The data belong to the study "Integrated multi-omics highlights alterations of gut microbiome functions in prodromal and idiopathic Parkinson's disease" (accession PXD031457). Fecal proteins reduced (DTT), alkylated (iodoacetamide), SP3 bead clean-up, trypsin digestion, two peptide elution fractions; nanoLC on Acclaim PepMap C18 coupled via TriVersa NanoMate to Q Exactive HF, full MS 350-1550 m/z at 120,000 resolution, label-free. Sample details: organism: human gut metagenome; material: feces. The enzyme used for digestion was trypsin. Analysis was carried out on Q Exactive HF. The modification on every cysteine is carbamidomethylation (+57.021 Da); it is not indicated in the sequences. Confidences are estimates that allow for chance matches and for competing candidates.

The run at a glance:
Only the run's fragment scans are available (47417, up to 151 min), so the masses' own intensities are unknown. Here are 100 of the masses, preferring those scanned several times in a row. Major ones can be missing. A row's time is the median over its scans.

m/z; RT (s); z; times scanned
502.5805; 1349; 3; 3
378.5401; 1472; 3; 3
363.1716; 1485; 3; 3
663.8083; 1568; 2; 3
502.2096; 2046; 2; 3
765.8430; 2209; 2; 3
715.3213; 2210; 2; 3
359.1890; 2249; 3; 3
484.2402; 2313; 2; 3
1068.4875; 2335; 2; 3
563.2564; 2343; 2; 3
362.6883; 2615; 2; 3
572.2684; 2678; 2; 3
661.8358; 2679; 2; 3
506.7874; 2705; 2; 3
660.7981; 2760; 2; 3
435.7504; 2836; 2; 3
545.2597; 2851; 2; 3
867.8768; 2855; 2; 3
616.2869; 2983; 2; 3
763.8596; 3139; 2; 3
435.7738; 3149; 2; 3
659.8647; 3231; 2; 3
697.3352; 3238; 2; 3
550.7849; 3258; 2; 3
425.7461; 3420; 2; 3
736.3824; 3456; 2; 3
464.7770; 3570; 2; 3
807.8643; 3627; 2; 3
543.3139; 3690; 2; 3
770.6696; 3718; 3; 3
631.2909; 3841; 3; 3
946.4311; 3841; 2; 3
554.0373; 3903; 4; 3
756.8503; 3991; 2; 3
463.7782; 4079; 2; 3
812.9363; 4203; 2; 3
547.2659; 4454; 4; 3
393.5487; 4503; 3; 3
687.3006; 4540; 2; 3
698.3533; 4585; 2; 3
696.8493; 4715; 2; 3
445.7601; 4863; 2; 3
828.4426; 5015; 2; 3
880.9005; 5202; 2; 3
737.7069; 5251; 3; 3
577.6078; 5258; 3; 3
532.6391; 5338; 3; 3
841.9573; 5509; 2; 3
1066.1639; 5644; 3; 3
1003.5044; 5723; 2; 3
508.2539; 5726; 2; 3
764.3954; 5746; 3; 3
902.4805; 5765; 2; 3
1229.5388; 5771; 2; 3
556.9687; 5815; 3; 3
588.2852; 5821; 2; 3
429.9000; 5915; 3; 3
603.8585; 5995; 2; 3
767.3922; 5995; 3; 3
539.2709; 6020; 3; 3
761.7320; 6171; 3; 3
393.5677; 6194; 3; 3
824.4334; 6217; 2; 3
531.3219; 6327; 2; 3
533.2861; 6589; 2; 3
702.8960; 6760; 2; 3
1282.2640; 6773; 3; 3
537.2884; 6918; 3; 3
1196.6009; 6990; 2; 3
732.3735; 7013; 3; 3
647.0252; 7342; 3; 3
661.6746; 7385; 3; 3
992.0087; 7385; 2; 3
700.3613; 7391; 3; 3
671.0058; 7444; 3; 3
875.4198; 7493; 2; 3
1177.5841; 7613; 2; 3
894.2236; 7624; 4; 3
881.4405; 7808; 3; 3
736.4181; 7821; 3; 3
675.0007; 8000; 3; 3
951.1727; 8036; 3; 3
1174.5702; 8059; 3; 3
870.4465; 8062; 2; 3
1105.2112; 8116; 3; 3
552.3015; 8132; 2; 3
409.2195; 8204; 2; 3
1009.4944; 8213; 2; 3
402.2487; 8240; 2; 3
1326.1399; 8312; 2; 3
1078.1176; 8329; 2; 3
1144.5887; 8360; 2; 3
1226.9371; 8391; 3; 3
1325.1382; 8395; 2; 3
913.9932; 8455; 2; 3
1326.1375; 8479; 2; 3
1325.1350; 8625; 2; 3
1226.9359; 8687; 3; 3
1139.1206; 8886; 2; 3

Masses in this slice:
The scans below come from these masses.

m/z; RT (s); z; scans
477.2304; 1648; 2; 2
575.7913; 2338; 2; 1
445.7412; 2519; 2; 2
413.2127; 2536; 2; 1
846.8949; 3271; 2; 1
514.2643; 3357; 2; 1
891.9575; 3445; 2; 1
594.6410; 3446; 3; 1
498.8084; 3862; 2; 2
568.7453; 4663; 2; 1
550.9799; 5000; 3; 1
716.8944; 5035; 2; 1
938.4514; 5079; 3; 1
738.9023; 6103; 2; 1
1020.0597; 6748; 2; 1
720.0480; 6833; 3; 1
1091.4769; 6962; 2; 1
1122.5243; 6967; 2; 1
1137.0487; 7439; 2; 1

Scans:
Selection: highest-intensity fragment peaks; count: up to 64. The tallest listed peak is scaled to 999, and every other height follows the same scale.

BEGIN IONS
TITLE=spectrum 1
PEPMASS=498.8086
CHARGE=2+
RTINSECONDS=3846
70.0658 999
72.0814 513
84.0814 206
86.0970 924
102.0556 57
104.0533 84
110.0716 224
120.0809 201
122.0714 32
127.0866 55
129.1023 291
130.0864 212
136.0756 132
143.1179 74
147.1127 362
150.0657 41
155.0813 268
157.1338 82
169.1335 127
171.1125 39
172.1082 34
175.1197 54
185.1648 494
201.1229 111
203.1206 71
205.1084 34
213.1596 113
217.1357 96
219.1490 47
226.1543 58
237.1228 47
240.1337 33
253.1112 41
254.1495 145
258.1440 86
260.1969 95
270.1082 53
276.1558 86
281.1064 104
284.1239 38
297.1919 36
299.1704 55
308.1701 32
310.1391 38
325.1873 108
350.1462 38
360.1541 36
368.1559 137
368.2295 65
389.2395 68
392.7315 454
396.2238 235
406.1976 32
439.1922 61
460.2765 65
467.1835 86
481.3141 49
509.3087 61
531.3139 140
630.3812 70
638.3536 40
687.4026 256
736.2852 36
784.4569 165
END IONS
Peak identities:
70.0658 → P immonium
72.0814 → V immonium
84.0814 → K-NH3 immonium
86.0970 → L/I immonium
102.0556 → E immonium
127.0866 → PG-CO internal
129.1023 → y1-H2O
130.0864 → y1-NH3
143.1179 → VA-CO internal
147.1127 → y1
155.0813 → PG internal
171.1125 → VA internal
185.1648 → a2
213.1596 → b2
254.1495 → PGV internal
258.1440 → y2-H2O
276.1558 → y2
299.1704 → GVAA internal
325.1873 → PGVA internal
389.2395 → y3
392.7315 → y8^2+
396.2238 → PGVAA internal
460.2765 → y4
509.3087 → PGVAAI internal
531.3139 → y5
630.3812 → y6
687.4026 → y7
784.4569 → y8
Peptide: VLPGVAAIEK
Est. probability: 0.99

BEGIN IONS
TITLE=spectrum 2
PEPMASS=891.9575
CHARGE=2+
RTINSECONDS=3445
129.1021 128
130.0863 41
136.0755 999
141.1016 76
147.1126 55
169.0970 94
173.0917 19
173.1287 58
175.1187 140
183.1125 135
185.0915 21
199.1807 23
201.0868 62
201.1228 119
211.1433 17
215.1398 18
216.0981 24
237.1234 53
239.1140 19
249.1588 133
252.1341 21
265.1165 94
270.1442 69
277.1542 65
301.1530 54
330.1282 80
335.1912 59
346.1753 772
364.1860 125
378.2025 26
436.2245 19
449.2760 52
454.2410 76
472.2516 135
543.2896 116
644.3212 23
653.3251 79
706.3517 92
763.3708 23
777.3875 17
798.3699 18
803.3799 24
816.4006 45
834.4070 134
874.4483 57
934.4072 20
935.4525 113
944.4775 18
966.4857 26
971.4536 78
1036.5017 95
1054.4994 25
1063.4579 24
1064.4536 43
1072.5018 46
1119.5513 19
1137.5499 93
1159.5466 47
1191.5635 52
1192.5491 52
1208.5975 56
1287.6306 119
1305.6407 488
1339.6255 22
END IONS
Peak identities:
129.1021 → y1-H2O
130.0863 → y1-NH3
136.0755 → Y immonium
141.1016 → PA-CO internal
147.1126 → y1
169.0970 → PA internal
173.0917 → AT internal
173.1287 → a2
183.1125 → b2-H2O
201.1228 → b2
211.1433 → LP internal
237.1234 → TY-CO internal
239.1140 → HT internal
249.1588 → YL-CO internal
252.1341 → PAT-H2O internal
265.1165 → TY internal
270.1442 → PAT internal
277.1542 → YL internal
335.1912 → y3
346.1753 → b3-H2O
364.1860 → b3
378.2025 → TYL internal
454.2410 → y4-H2O
472.2516 → y4
543.2896 → y5
644.3212 → y13-H2O^2+
653.3251 → y13^2+
706.3517 → y6
777.3875 → y7
816.4006 → y8-H2O
834.4070 → y8
935.4525 → y9
1036.5017 → y10
1119.5513 → y11-H2O
1137.5499 → y11
1191.5635 → y12-NH3
1208.5975 → y12
1287.6306 → y13-H2O
1305.6407 → y13
Peptide: VTYLPATTTGAYAHTSK via the M+1 peak
Est. probability: 0.99

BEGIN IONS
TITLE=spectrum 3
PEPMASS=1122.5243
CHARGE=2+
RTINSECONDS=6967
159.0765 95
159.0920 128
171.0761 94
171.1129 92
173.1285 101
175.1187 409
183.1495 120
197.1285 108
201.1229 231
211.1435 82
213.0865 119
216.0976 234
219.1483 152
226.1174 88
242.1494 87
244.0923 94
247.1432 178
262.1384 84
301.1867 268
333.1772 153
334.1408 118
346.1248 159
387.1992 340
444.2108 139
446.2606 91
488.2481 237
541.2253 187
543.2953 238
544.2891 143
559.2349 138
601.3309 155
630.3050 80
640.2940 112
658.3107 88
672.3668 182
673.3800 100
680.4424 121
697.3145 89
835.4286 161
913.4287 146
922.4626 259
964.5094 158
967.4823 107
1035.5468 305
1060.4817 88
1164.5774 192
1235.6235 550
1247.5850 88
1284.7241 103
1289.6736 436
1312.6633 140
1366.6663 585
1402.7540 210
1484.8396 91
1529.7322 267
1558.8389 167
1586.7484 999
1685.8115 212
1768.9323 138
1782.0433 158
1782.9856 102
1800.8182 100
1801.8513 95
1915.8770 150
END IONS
Peak identities:
159.0765 → b2
171.1129 → GI internal
173.1285 → LS-CO internal
175.1187 → y1
201.1229 → LS internal
213.0865 → PD internal
216.0976 → b3
387.1992 → y3
444.2108 → b5
488.2481 → y4
541.2253 → b6-H2O
559.2349 → b6
601.3309 → y5
630.3050 → a7
640.2940 → b7-H2O
658.3107 → b7
672.3668 → y6
697.3145 → b8-H2O
835.4286 → y7
922.4626 → y8
1035.5468 → y9
1164.5774 → y10
1235.6235 → y11
1366.6663 → y12
1529.7322 → y13
1586.7484 → y14
1685.8115 → y15
1915.8770 → y17
Peptide: TGGIDDVGYMAELSYALTPDR
Est. probability: 0.99

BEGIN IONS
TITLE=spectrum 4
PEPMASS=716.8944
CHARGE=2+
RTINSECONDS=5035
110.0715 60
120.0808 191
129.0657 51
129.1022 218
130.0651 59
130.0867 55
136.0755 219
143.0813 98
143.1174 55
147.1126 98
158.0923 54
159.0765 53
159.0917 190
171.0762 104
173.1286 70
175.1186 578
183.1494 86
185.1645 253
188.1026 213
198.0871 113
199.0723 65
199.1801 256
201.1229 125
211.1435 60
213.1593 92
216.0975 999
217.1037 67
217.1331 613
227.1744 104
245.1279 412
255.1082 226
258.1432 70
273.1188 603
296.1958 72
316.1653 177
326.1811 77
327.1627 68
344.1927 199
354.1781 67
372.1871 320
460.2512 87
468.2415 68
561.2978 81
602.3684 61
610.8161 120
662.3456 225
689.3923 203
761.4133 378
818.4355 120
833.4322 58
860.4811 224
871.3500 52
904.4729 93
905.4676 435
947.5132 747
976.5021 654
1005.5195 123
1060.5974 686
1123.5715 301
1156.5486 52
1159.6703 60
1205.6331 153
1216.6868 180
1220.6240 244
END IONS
Peak identities:
120.0808 → F immonium
158.0923 → y1-NH3
175.1186 → y1
185.1645 → a2
213.1593 → b2
316.1653 → PFA internal
610.8161 → y11^2+
689.3923 → y6
818.4355 → y7
905.4676 → y8
976.5021 → y9
1123.5715 → y10
1220.6240 → y11
Peptide: VLPFASESSQLVR
Est. probability: 0.99
Another precursor seems to contribute: NTGVISVVTTGLDR, charge 2, m/z 716.39; its peaks: b2 216.0975, b3 273.1188, b4 372.1871, y4 460.2512, y5 561.2978, y6 662.3456, y7 761.4133, y8 860.4811, y9 947.5132, y10 1060.5974, y11 1159.6703, y12 1216.6868

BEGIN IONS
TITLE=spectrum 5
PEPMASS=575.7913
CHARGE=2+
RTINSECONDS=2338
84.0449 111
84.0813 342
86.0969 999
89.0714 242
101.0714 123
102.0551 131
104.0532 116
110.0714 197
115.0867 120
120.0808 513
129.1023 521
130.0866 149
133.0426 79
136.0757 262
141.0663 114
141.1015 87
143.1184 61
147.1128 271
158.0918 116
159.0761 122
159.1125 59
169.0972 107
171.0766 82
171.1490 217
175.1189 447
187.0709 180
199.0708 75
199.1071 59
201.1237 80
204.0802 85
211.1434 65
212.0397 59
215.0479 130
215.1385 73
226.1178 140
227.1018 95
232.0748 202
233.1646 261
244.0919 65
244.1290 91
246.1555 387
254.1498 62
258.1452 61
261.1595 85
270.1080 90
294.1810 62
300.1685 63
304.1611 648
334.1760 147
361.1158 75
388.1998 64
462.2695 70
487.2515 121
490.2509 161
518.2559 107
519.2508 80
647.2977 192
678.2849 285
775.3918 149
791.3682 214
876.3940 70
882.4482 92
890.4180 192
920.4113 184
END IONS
Peak identities:
84.0449 → E-H2O immonium
84.0813 → K-NH3 immonium
86.0969 → L/I immonium
102.0551 → E immonium
120.0808 → F immonium
158.0918 → y1-NH3
175.1189 → y1
233.1646 → a2
244.1290 → b4-NH3^2+
261.1595 → b2
304.1611 → y2
388.1998 → y6^2+
487.2515 → b4-NH3
518.2559 → y4
519.2508 → y8^2+
647.2977 → y5
775.3918 → y6
890.4180 → y7
Peptide: LFDKEVDER
Est. probability: 0.99
Another precursor seems to contribute: ACELGMEDAR, charge 2, m/z 576.25; its peaks: b2 232.0748, y2 246.1555, b3 361.1158, y6 678.2849, y7 791.3682, y8 920.4113

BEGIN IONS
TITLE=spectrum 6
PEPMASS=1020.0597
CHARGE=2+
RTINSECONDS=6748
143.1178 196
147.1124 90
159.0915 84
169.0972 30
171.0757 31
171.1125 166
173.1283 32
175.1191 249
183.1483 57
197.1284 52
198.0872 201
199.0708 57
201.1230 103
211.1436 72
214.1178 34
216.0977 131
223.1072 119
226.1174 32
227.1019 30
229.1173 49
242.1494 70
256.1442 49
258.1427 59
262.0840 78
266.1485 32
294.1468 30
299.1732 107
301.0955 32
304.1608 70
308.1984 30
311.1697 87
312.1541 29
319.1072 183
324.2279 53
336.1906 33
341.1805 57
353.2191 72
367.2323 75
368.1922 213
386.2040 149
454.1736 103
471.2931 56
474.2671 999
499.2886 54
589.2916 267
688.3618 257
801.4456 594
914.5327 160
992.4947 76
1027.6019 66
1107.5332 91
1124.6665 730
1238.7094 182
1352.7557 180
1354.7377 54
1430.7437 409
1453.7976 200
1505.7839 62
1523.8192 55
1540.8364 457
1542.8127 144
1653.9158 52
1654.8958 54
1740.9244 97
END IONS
Peak identities:
143.1178 → a2
171.1125 → b2
173.1283 → SL-CO internal
175.1191 → y1
183.1483 → PL-CO internal
198.0872 → QS-H2O internal
201.1230 → SL internal
211.1436 → PL internal
216.0977 → QS internal
242.1494 → LQ internal
299.1732 → b3
304.1608 → y2
324.2279 → PLI internal
368.1922 → b4-H2O
386.2040 → b4
471.2931 → a5
474.2671 → y4
499.2886 → b5
589.2916 → y5
688.3618 → y6
801.4456 → y7
914.5327 → y8
1027.6019 → y9
1124.6665 → y10
1238.7094 → y11
1352.7557 → y12
1453.7976 → y13
1523.8192 → y14-NH3
1540.8364 → y14
1653.9158 → y15
Peptide: GLQSLSTNNPLILVDGIER
Est. probability: 0.99

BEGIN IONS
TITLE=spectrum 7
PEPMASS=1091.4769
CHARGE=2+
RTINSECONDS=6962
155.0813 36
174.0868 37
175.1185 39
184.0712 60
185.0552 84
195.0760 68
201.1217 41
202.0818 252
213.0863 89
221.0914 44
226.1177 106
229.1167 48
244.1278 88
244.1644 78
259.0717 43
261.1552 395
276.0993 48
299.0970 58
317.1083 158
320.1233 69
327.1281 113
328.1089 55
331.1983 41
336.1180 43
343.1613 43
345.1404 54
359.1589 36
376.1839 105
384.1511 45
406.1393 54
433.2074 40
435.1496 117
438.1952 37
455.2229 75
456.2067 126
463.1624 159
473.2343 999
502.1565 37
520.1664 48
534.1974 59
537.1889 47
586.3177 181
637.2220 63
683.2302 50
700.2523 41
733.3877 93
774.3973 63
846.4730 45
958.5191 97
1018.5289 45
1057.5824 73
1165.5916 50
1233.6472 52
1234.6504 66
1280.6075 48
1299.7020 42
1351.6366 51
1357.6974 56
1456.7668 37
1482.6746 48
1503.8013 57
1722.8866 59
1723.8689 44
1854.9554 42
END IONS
Peak identities:
174.0868 → a2
184.0712 → b2-H2O
185.0552 → b2-NH3
201.1217 → DI-CO internal
202.0818 → b2
213.0863 → PD internal
221.0914 → YG internal
229.1167 → DI internal
244.1278 → y2-NH3
261.1552 → y2
299.0970 → b3-H2O
317.1083 → b3
320.1233 → DFG internal
327.1281 → PDN internal
336.1180 → DYG internal
359.1589 → y3-NH3
376.1839 → y3
433.2074 → FGDI internal
435.1496 → DFGD internal
455.2229 → y4-H2O
456.2067 → y4-NH3
473.2343 → y4
520.1664 → b5-NH3
537.1889 → b5
586.3177 → y5
683.2302 → b6-NH3
700.2523 → b6
733.3877 → y6
846.4730 → y7
1018.5289 → y9
1165.5916 → y10
1280.6075 → y11
1351.6366 → y12
1482.6746 → y13
Peptide: NSDYGYMADFGDIFLPDNK
Est. probability: 0.99

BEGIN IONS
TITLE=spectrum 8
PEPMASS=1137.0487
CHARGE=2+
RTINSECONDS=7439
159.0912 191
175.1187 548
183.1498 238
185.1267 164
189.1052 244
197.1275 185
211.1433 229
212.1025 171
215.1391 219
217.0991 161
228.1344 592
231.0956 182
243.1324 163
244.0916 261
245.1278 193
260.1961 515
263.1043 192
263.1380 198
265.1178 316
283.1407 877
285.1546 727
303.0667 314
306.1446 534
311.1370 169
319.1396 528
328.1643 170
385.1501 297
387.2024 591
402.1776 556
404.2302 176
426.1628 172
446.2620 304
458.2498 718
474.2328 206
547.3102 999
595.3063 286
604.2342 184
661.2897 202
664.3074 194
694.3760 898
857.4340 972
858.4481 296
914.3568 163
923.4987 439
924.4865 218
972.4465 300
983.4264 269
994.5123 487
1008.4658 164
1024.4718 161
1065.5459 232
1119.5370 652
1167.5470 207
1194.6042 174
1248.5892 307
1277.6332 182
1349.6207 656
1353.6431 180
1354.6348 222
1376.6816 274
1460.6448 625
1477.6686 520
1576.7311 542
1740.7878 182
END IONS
Peak identities:
228.1344 → b2
260.1961 → y2
285.1546 → b3
306.1446 → GFT internal
319.1396 → NGF internal
426.1628 → FDY internal
446.2620 → y4
547.3102 → y5
694.3760 → y6
857.4340 → y7
1119.5370 → y9
1248.5892 → y10
1349.6207 → y11
1460.6448 → y12-NH3
1477.6686 → y12
1576.7311 → y13
Peptide: INGFTYVQTEFDYFTGELK via the M+1 peak
Est. probability: 0.99

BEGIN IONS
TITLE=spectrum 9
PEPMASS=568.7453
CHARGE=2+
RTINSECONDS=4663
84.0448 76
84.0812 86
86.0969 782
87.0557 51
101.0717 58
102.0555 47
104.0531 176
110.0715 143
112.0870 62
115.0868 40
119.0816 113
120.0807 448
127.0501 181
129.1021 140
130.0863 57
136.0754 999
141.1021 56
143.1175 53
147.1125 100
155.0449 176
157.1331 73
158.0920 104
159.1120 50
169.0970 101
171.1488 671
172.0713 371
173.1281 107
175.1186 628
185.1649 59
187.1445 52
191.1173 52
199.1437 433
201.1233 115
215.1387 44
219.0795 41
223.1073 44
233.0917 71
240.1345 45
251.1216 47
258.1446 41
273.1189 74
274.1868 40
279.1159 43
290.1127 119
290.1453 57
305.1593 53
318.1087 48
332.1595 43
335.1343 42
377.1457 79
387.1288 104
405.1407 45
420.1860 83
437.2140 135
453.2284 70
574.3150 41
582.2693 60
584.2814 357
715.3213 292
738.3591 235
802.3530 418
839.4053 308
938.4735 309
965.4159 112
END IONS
Peak identities:
87.0557 → N immonium
104.0531 → M immonium
112.0870 → R-NH3 immonium
120.0807 → F immonium
136.0754 → Y immonium
155.0449 → b2-NH3
158.0920 → y1-NH3
172.0713 → b2
175.1186 → y1
219.0795 → SM internal
251.1216 → MF-CO internal
273.1189 → y2-NH3
279.1159 → MF internal
290.1453 → y2
318.1087 → b3-NH3
335.1343 → b3
405.1407 → b4-NH3
420.1860 → y3-NH3
437.2140 → y3
584.2814 → y4
715.3213 → y5
802.3530 → y6
965.4159 → y7
Peptide: GNYSMFFDR
Est. probability: 0.99

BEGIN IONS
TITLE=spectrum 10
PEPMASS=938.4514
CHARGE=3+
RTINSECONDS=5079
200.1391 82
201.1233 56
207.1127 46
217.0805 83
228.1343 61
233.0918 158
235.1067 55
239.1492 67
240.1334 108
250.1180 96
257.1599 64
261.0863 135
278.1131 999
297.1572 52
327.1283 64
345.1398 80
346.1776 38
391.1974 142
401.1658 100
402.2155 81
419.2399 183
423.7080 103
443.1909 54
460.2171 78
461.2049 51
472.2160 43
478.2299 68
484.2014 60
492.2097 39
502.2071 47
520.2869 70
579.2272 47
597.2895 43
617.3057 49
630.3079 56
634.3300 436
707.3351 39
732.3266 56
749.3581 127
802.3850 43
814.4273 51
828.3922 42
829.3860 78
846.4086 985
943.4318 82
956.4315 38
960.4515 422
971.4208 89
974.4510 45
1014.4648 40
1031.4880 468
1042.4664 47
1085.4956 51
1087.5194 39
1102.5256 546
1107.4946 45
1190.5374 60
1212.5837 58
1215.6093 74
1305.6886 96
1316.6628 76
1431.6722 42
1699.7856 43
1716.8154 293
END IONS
Peak identities:
200.1391 → NI-CO internal
201.1233 → IS internal
207.1127 → SF-CO internal
217.0805 → SE internal
228.1343 → NI internal
235.1067 → SF internal
250.1180 → a2
257.1599 → QK internal
261.0863 → b2-NH3
278.1131 → b2
327.1283 → NPD internal
345.1398 → SEQ internal
346.1776 → TPF internal
391.1974 → b3
401.1658 → PSTD internal
402.2155 → y3-NH3
419.2399 → y3
423.7080 → y7^2+
460.2171 → b4-H2O
461.2049 → b4-NH3
472.2160 → y8-NH3^2+
478.2299 → b4
492.2097 → FSEQ internal
520.2869 → y4
617.3057 → y5-NH3
634.3300 → y5
707.3351 → y13-H2O^2+
732.3266 → y6-NH3
749.3581 → y6
828.3922 → y7-H2O
829.3860 → y7-NH3
846.4086 → y7
943.4318 → y8-NH3
960.4515 → y8
1014.4648 → y9-NH3
1031.4880 → y9
1085.4956 → y10-NH3
1102.5256 → y10
1215.6093 → y11
1316.6628 → y12
1431.6722 → y13
1699.7856 → y16-NH3
1716.8154 → y16
Peptide: YNISFSEQKPSTDTIAANPDNTPFR
Est. probability: 0.99

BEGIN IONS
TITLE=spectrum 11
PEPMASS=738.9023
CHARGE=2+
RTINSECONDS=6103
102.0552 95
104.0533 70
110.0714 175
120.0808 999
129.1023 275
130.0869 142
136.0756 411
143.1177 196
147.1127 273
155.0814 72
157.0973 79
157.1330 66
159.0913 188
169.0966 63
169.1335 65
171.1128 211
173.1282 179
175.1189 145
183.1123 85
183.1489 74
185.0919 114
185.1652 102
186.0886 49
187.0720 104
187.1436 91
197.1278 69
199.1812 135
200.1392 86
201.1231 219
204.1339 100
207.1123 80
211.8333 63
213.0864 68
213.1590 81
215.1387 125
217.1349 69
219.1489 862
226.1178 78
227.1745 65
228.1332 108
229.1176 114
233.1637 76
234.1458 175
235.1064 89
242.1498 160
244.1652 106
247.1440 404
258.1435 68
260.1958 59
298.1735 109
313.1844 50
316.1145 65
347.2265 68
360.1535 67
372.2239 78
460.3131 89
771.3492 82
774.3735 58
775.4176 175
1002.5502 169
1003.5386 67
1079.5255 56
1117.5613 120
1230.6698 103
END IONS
Peak identities:
102.0552 → E immonium
120.0808 → F immonium
129.1023 → y1-H2O
130.0869 → y1-NH3
147.1127 → y1
219.1489 → a2
228.1332 → GGL internal
234.1458 → y2
247.1440 → b2
316.1145 → GEE internal
347.2265 → y3
460.3131 → y4
775.4176 → y7
1002.5502 → y10
1117.5613 → y11
1230.6698 → y12
Peptide: FVLDGGLGEELISK
Est. probability: 0.98

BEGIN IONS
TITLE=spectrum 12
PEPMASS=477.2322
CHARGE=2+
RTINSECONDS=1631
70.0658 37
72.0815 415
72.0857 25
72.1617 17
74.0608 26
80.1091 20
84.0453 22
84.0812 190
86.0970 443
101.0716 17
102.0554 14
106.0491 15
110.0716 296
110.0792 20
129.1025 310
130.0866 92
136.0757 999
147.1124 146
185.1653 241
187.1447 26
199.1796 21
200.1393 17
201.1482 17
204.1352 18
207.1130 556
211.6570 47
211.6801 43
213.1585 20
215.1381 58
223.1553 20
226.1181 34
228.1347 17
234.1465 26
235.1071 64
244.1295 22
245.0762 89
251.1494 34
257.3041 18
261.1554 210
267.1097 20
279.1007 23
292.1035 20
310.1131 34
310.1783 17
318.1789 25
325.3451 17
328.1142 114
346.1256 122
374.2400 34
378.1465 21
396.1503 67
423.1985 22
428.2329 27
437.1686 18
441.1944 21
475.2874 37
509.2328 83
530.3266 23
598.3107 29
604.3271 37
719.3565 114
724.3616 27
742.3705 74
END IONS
Peak identities:
74.0608 → T immonium
84.0453 → E-H2O immonium
84.0812 → K-NH3 immonium
86.0970 → L/I immonium
102.0554 → E immonium
129.1025 → y1-H2O
130.0866 → y1-NH3
136.0757 → Y immonium
147.1124 → y1
187.1447 → TL-CO internal
200.1393 → LN-CO internal
207.1130 → a2
215.1381 → TL internal
228.1347 → LN internal
235.1071 → b2
244.1295 → y2-NH3
245.0762 → DE internal
261.1554 → y2
328.1142 → DET-H2O internal
346.1256 → DET internal
374.2400 → y3
475.2874 → y4
604.3271 → y5
719.3565 → y6
Peptide: AYDETLNK
Est. probability: 0.99

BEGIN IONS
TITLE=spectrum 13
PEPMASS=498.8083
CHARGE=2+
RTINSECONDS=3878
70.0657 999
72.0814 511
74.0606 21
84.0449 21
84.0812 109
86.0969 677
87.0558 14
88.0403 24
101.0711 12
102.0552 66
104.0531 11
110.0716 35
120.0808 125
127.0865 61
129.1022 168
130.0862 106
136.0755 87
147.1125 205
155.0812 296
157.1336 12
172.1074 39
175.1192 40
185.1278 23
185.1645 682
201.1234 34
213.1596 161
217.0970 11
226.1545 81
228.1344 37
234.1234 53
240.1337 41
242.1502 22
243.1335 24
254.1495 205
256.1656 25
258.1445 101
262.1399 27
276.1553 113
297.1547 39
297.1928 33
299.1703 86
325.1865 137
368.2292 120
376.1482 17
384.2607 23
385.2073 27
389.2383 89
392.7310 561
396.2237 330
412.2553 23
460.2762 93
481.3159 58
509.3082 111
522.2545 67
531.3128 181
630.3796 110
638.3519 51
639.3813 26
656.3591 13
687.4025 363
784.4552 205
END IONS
Same precursor as scan 1. Recurring here: scan 1's y2, y3, y4, y5, y6, y7, y8 and y8^2+.
Peak identities:
70.0657 → P immonium
72.0814 → V immonium
84.0449 → E-H2O immonium
84.0812 → K-NH3 immonium
86.0969 → L/I immonium
102.0552 → E immonium
127.0865 → PG-CO internal
129.1022 → y1-H2O
130.0862 → y1-NH3
147.1125 → y1
155.0812 → PG internal
157.1336 → AI-CO internal
185.1278 → AI internal
185.1645 → a2
213.1596 → b2
228.1344 → GVA internal
242.1502 → VAA internal
243.1335 → IE internal
254.1495 → PGV internal
256.1656 → AAI internal
258.1445 → y2-H2O
276.1553 → y2
299.1703 → GVAA internal
325.1865 → PGVA internal
385.2073 → AAIE internal
389.2383 → y3
392.7310 → y8^2+
396.2237 → PGVAA internal
460.2762 → y4
509.3082 → PGVAAI internal
531.3128 → y5
630.3796 → y6
687.4025 → y7
784.4552 → y8
Peptide: VLPGVAAIEK
Est. probability: 0.99

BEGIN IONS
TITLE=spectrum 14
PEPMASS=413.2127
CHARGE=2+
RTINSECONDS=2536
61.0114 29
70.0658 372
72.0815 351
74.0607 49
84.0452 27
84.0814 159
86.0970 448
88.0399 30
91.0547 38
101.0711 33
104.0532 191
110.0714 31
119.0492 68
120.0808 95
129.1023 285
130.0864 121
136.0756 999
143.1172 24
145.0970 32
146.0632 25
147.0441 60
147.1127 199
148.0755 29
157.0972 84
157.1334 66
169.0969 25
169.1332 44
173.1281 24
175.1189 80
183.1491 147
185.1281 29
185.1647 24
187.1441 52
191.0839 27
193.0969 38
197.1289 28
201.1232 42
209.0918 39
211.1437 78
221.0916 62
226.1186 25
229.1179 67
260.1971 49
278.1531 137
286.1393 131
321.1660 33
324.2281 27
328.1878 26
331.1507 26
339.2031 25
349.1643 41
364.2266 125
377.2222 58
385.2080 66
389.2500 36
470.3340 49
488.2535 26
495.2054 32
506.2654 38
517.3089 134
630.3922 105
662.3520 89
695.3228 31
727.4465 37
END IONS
Peak identities:
72.0815 → V immonium
84.0452 → E-H2O immonium
84.0814 → K-NH3 immonium
104.0532 → M immonium
129.1023 → y1-H2O
130.0864 → y1-NH3
136.0756 → Y immonium
147.1127 → y1
193.0969 → a2
221.0916 → b2
278.1531 → y2
286.1393 → GVE internal
328.1878 → VEV internal
377.2222 → y3
385.2080 → GVEV internal
488.2535 → y4-H2O
506.2654 → y4
662.3520 → y6
Peptide: YGVEVMK
Est. probability: 0.99

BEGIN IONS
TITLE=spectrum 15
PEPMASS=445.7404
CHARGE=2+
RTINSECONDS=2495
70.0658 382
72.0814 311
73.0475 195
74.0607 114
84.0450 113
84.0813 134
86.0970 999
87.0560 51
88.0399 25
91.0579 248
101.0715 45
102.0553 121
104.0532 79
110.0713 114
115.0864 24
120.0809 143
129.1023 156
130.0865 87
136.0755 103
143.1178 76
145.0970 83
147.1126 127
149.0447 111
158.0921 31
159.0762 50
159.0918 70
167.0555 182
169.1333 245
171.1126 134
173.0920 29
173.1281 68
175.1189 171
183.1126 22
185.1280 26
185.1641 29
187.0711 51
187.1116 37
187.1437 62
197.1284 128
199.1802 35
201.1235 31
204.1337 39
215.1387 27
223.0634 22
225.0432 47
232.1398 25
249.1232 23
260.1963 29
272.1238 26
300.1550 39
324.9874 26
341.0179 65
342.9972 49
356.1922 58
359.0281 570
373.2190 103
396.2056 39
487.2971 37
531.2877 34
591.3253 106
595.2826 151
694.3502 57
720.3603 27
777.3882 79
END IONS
Peak identities:
70.0658 → P immonium
72.0814 → V immonium
84.0450 → E-H2O immonium
102.0553 → E immonium
120.0809 → F immonium
158.0921 → y1-NH3
169.1333 → a2
175.1189 → y1
197.1284 → b2
232.1398 → y2
396.2056 → y7^2+
595.2826 → y5
694.3502 → y6
Peptide: VPVSEFGR
Est. probability: 0.70

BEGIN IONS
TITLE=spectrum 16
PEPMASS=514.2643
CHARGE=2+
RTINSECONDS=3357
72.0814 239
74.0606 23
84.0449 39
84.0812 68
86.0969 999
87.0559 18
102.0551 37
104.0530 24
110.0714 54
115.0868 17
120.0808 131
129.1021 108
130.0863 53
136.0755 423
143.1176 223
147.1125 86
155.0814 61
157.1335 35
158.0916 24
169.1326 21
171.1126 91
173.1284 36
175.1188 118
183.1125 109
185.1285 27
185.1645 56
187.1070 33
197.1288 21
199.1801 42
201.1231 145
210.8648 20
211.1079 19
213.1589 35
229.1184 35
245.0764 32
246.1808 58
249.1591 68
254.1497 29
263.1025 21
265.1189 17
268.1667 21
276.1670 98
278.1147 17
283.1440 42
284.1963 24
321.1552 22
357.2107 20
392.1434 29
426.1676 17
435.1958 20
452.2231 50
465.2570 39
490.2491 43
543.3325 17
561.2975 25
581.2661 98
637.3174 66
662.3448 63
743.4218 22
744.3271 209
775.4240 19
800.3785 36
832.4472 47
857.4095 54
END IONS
Peak identities:
84.0449 → E-H2O immonium
86.0969 → L/I immonium
87.0559 → N immonium
102.0551 → E immonium
136.0755 → Y immonium
143.1176 → a2
158.0916 → y1-NH3
171.1126 → b2
175.1188 → y1
278.1147 → NY internal
284.1963 → b3
321.1552 → y2-NH3
435.1958 → y3-NH3
452.2231 → y3
581.2661 → y4
744.3271 → y5
857.4095 → y6
Peptide: GLIYENYR
Est. probability: 0.99

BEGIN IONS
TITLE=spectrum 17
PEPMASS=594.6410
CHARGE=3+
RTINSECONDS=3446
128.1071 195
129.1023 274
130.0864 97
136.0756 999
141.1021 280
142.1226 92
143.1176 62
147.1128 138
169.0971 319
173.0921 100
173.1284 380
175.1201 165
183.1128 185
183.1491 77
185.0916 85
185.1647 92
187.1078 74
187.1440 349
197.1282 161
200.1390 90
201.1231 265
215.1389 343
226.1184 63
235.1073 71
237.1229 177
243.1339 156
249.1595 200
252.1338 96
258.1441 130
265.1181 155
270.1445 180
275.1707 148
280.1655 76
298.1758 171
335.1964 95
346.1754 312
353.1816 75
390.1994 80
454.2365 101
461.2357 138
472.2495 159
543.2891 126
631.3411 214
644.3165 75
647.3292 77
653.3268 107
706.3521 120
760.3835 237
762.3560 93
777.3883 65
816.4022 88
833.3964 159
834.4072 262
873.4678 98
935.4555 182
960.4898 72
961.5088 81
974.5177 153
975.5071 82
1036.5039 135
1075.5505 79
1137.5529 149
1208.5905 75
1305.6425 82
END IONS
Peak identities:
129.1023 → y1-H2O
130.0864 → y1-NH3
136.0756 → Y immonium
141.1021 → PA-CO internal
147.1128 → y1
169.0971 → PA internal
173.0921 → AT internal
173.1284 → a2
183.1128 → b2-H2O
201.1231 → b2
235.1073 → AY internal
237.1229 → TY-CO internal
252.1338 → PAT-H2O internal
265.1181 → TY internal
270.1445 → PAT internal
335.1964 → y3
346.1754 → b3-H2O
454.2365 → y4-H2O
472.2495 → y4
543.2891 → y5
644.3165 → y13-H2O^2+
653.3268 → y13^2+
706.3521 → y6
777.3883 → y7
816.4022 → y8-H2O
834.4072 → y8
935.4555 → y9
1036.5039 → y10
1137.5529 → y11
1208.5905 → y12
1305.6425 → y13
Peptide: VTYLPATTTGAYAHTSK
Est. probability: 0.99

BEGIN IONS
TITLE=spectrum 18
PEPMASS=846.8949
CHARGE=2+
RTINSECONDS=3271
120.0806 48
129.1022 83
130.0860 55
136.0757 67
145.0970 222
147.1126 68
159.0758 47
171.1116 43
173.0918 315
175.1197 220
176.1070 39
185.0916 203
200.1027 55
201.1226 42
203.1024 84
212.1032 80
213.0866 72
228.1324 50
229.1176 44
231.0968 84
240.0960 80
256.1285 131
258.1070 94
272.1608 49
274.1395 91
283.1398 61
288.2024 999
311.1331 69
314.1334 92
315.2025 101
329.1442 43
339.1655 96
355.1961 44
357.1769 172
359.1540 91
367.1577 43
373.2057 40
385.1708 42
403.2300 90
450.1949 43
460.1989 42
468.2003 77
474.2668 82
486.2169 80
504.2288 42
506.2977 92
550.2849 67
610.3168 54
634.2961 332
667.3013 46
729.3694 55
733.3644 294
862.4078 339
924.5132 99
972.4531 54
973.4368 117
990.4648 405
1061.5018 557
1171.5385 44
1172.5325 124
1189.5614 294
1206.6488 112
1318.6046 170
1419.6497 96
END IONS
Peak identities:
145.0970 → a2
173.0918 → b2
175.1197 → y1
185.0916 → TT-H2O internal
200.1027 → QA internal
201.1226 → EV-CO internal
203.1024 → TT internal
213.0866 → TE-H2O internal
229.1176 → EV internal
231.0968 → TE internal
240.0960 → EQ-H2O internal
256.1285 → b3-H2O
258.1070 → EQ internal
274.1395 → b3
288.2024 → y2
311.1331 → EQA-H2O internal
329.1442 → EQA internal
357.1769 → b4-H2O
359.1540 → TEQ internal
474.2668 → y4
486.2169 → b5-H2O
504.2288 → b5
634.2961 → y5
733.3644 → y6
862.4078 → y7
972.4531 → y8-H2O
973.4368 → y8-NH3
990.4648 → y8
1061.5018 → y9
1172.5325 → y10-NH3
1189.5614 → y10
1318.6046 → y11
1419.6497 → y12
Peptide: TATTEQAQEVCGEIR
Est. probability: 0.99

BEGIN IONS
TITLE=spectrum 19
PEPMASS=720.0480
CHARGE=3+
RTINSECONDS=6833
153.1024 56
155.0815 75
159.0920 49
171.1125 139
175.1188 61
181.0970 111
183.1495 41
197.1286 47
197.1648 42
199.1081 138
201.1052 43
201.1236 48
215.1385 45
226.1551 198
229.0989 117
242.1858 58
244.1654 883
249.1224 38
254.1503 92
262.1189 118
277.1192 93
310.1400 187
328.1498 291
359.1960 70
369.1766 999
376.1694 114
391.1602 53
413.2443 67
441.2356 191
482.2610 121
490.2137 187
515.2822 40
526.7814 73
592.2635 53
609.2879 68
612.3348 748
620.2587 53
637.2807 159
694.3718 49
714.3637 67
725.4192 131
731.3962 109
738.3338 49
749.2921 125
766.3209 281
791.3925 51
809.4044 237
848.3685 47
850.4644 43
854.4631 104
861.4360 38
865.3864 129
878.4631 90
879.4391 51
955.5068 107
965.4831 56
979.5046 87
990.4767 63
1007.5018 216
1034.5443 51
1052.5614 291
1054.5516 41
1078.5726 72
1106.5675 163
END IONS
Peak identities:
155.0815 → PG internal
171.1125 → PT-CO internal
181.0970 → PT-H2O internal
197.1286 → VP internal
199.1081 → PT internal
201.1052 → PM-CO internal
226.1551 → y2-H2O
229.0989 → PM internal
242.1858 → b2
244.1654 → y2
249.1224 → FE-CO internal
254.1503 → PGV internal
262.1189 → FN internal
277.1192 → FE internal
310.1400 → PTE-H2O internal
328.1498 → PTE internal
359.1960 → y3
369.1766 → PGVD internal
376.1694 → PMF internal
391.1602 → NFE internal
441.2356 → y4-NH3
490.2137 → PMFN internal
515.2822 → y5
526.7814 → y10^2+
612.3348 → y6
637.2807 → PMFNF internal
725.4192 → y7
731.3962 → b6
766.3209 → PMFNFE internal
850.4644 → a7
854.4631 → y8
861.4360 → b7-NH3
878.4631 → b7
955.5068 → y9
979.5046 → a8
990.4767 → b8-NH3
1007.5018 → b8
1034.5443 → y10-H2O
1052.5614 → y10
1078.5726 → a9
1106.5675 → b9
Peptide: KIPMFNFEVPTELPGVDPK
Est. probability: 0.99

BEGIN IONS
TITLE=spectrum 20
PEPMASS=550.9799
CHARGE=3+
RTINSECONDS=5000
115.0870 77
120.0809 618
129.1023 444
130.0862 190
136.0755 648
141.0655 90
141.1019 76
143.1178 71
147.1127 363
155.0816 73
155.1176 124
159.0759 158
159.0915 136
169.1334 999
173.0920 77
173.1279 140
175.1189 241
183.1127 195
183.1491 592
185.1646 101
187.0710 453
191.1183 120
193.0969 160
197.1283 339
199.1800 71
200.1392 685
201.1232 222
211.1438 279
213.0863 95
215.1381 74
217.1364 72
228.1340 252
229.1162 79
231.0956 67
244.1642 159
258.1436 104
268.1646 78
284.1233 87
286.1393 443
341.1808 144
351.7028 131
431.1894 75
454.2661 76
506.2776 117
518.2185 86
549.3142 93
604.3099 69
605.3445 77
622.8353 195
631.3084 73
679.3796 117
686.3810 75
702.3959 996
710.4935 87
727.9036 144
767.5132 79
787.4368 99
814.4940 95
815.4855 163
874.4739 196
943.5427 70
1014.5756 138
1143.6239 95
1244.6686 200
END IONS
Peak identities:
129.1023 → y1-H2O
130.0862 → y1-NH3
147.1127 → y1
169.1334 → a2
197.1283 → b2
268.1646 → PLG internal
622.8353 → y11^2+
679.3796 → y12^2+
727.9036 → y13^2+
814.4940 → y7
943.5427 → y8
1014.5756 → y9
1143.6239 → y10
1244.6686 → y11
Peptide: PVPLTEAEMRPLGIK
Est. probability: 0.99

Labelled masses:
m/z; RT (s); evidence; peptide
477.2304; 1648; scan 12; AYDETLNK
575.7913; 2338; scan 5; LFDKEVDER
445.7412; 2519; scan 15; VPVSEFGR (uncertain)
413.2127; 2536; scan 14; YGVEVMK
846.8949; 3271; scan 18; TATTEQAQEVCGEIR
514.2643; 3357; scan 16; GLIYENYR
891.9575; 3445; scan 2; VTYLPATTTGAYAHTSK via the M+1 peak
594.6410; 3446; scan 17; VTYLPATTTGAYAHTSK
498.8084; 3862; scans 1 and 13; VLPGVAAIEK
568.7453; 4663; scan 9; GNYSMFFDR
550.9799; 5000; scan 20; PVPLTEAEMRPLGIK
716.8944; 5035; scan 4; VLPFASESSQLVR
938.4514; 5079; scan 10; YNISFSEQKPSTDTIAANPDNTPFR
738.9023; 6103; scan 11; FVLDGGLGEELISK
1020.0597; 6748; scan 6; GLQSLSTNNPLILVDGIER
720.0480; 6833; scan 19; KIPMFNFEVPTELPGVDPK
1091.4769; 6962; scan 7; NSDYGYMADFGDIFLPDNK
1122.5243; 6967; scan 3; TGGIDDVGYMAELSYALTPDR
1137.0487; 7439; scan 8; INGFTYVQTEFDYFTGELK via the M+1 peak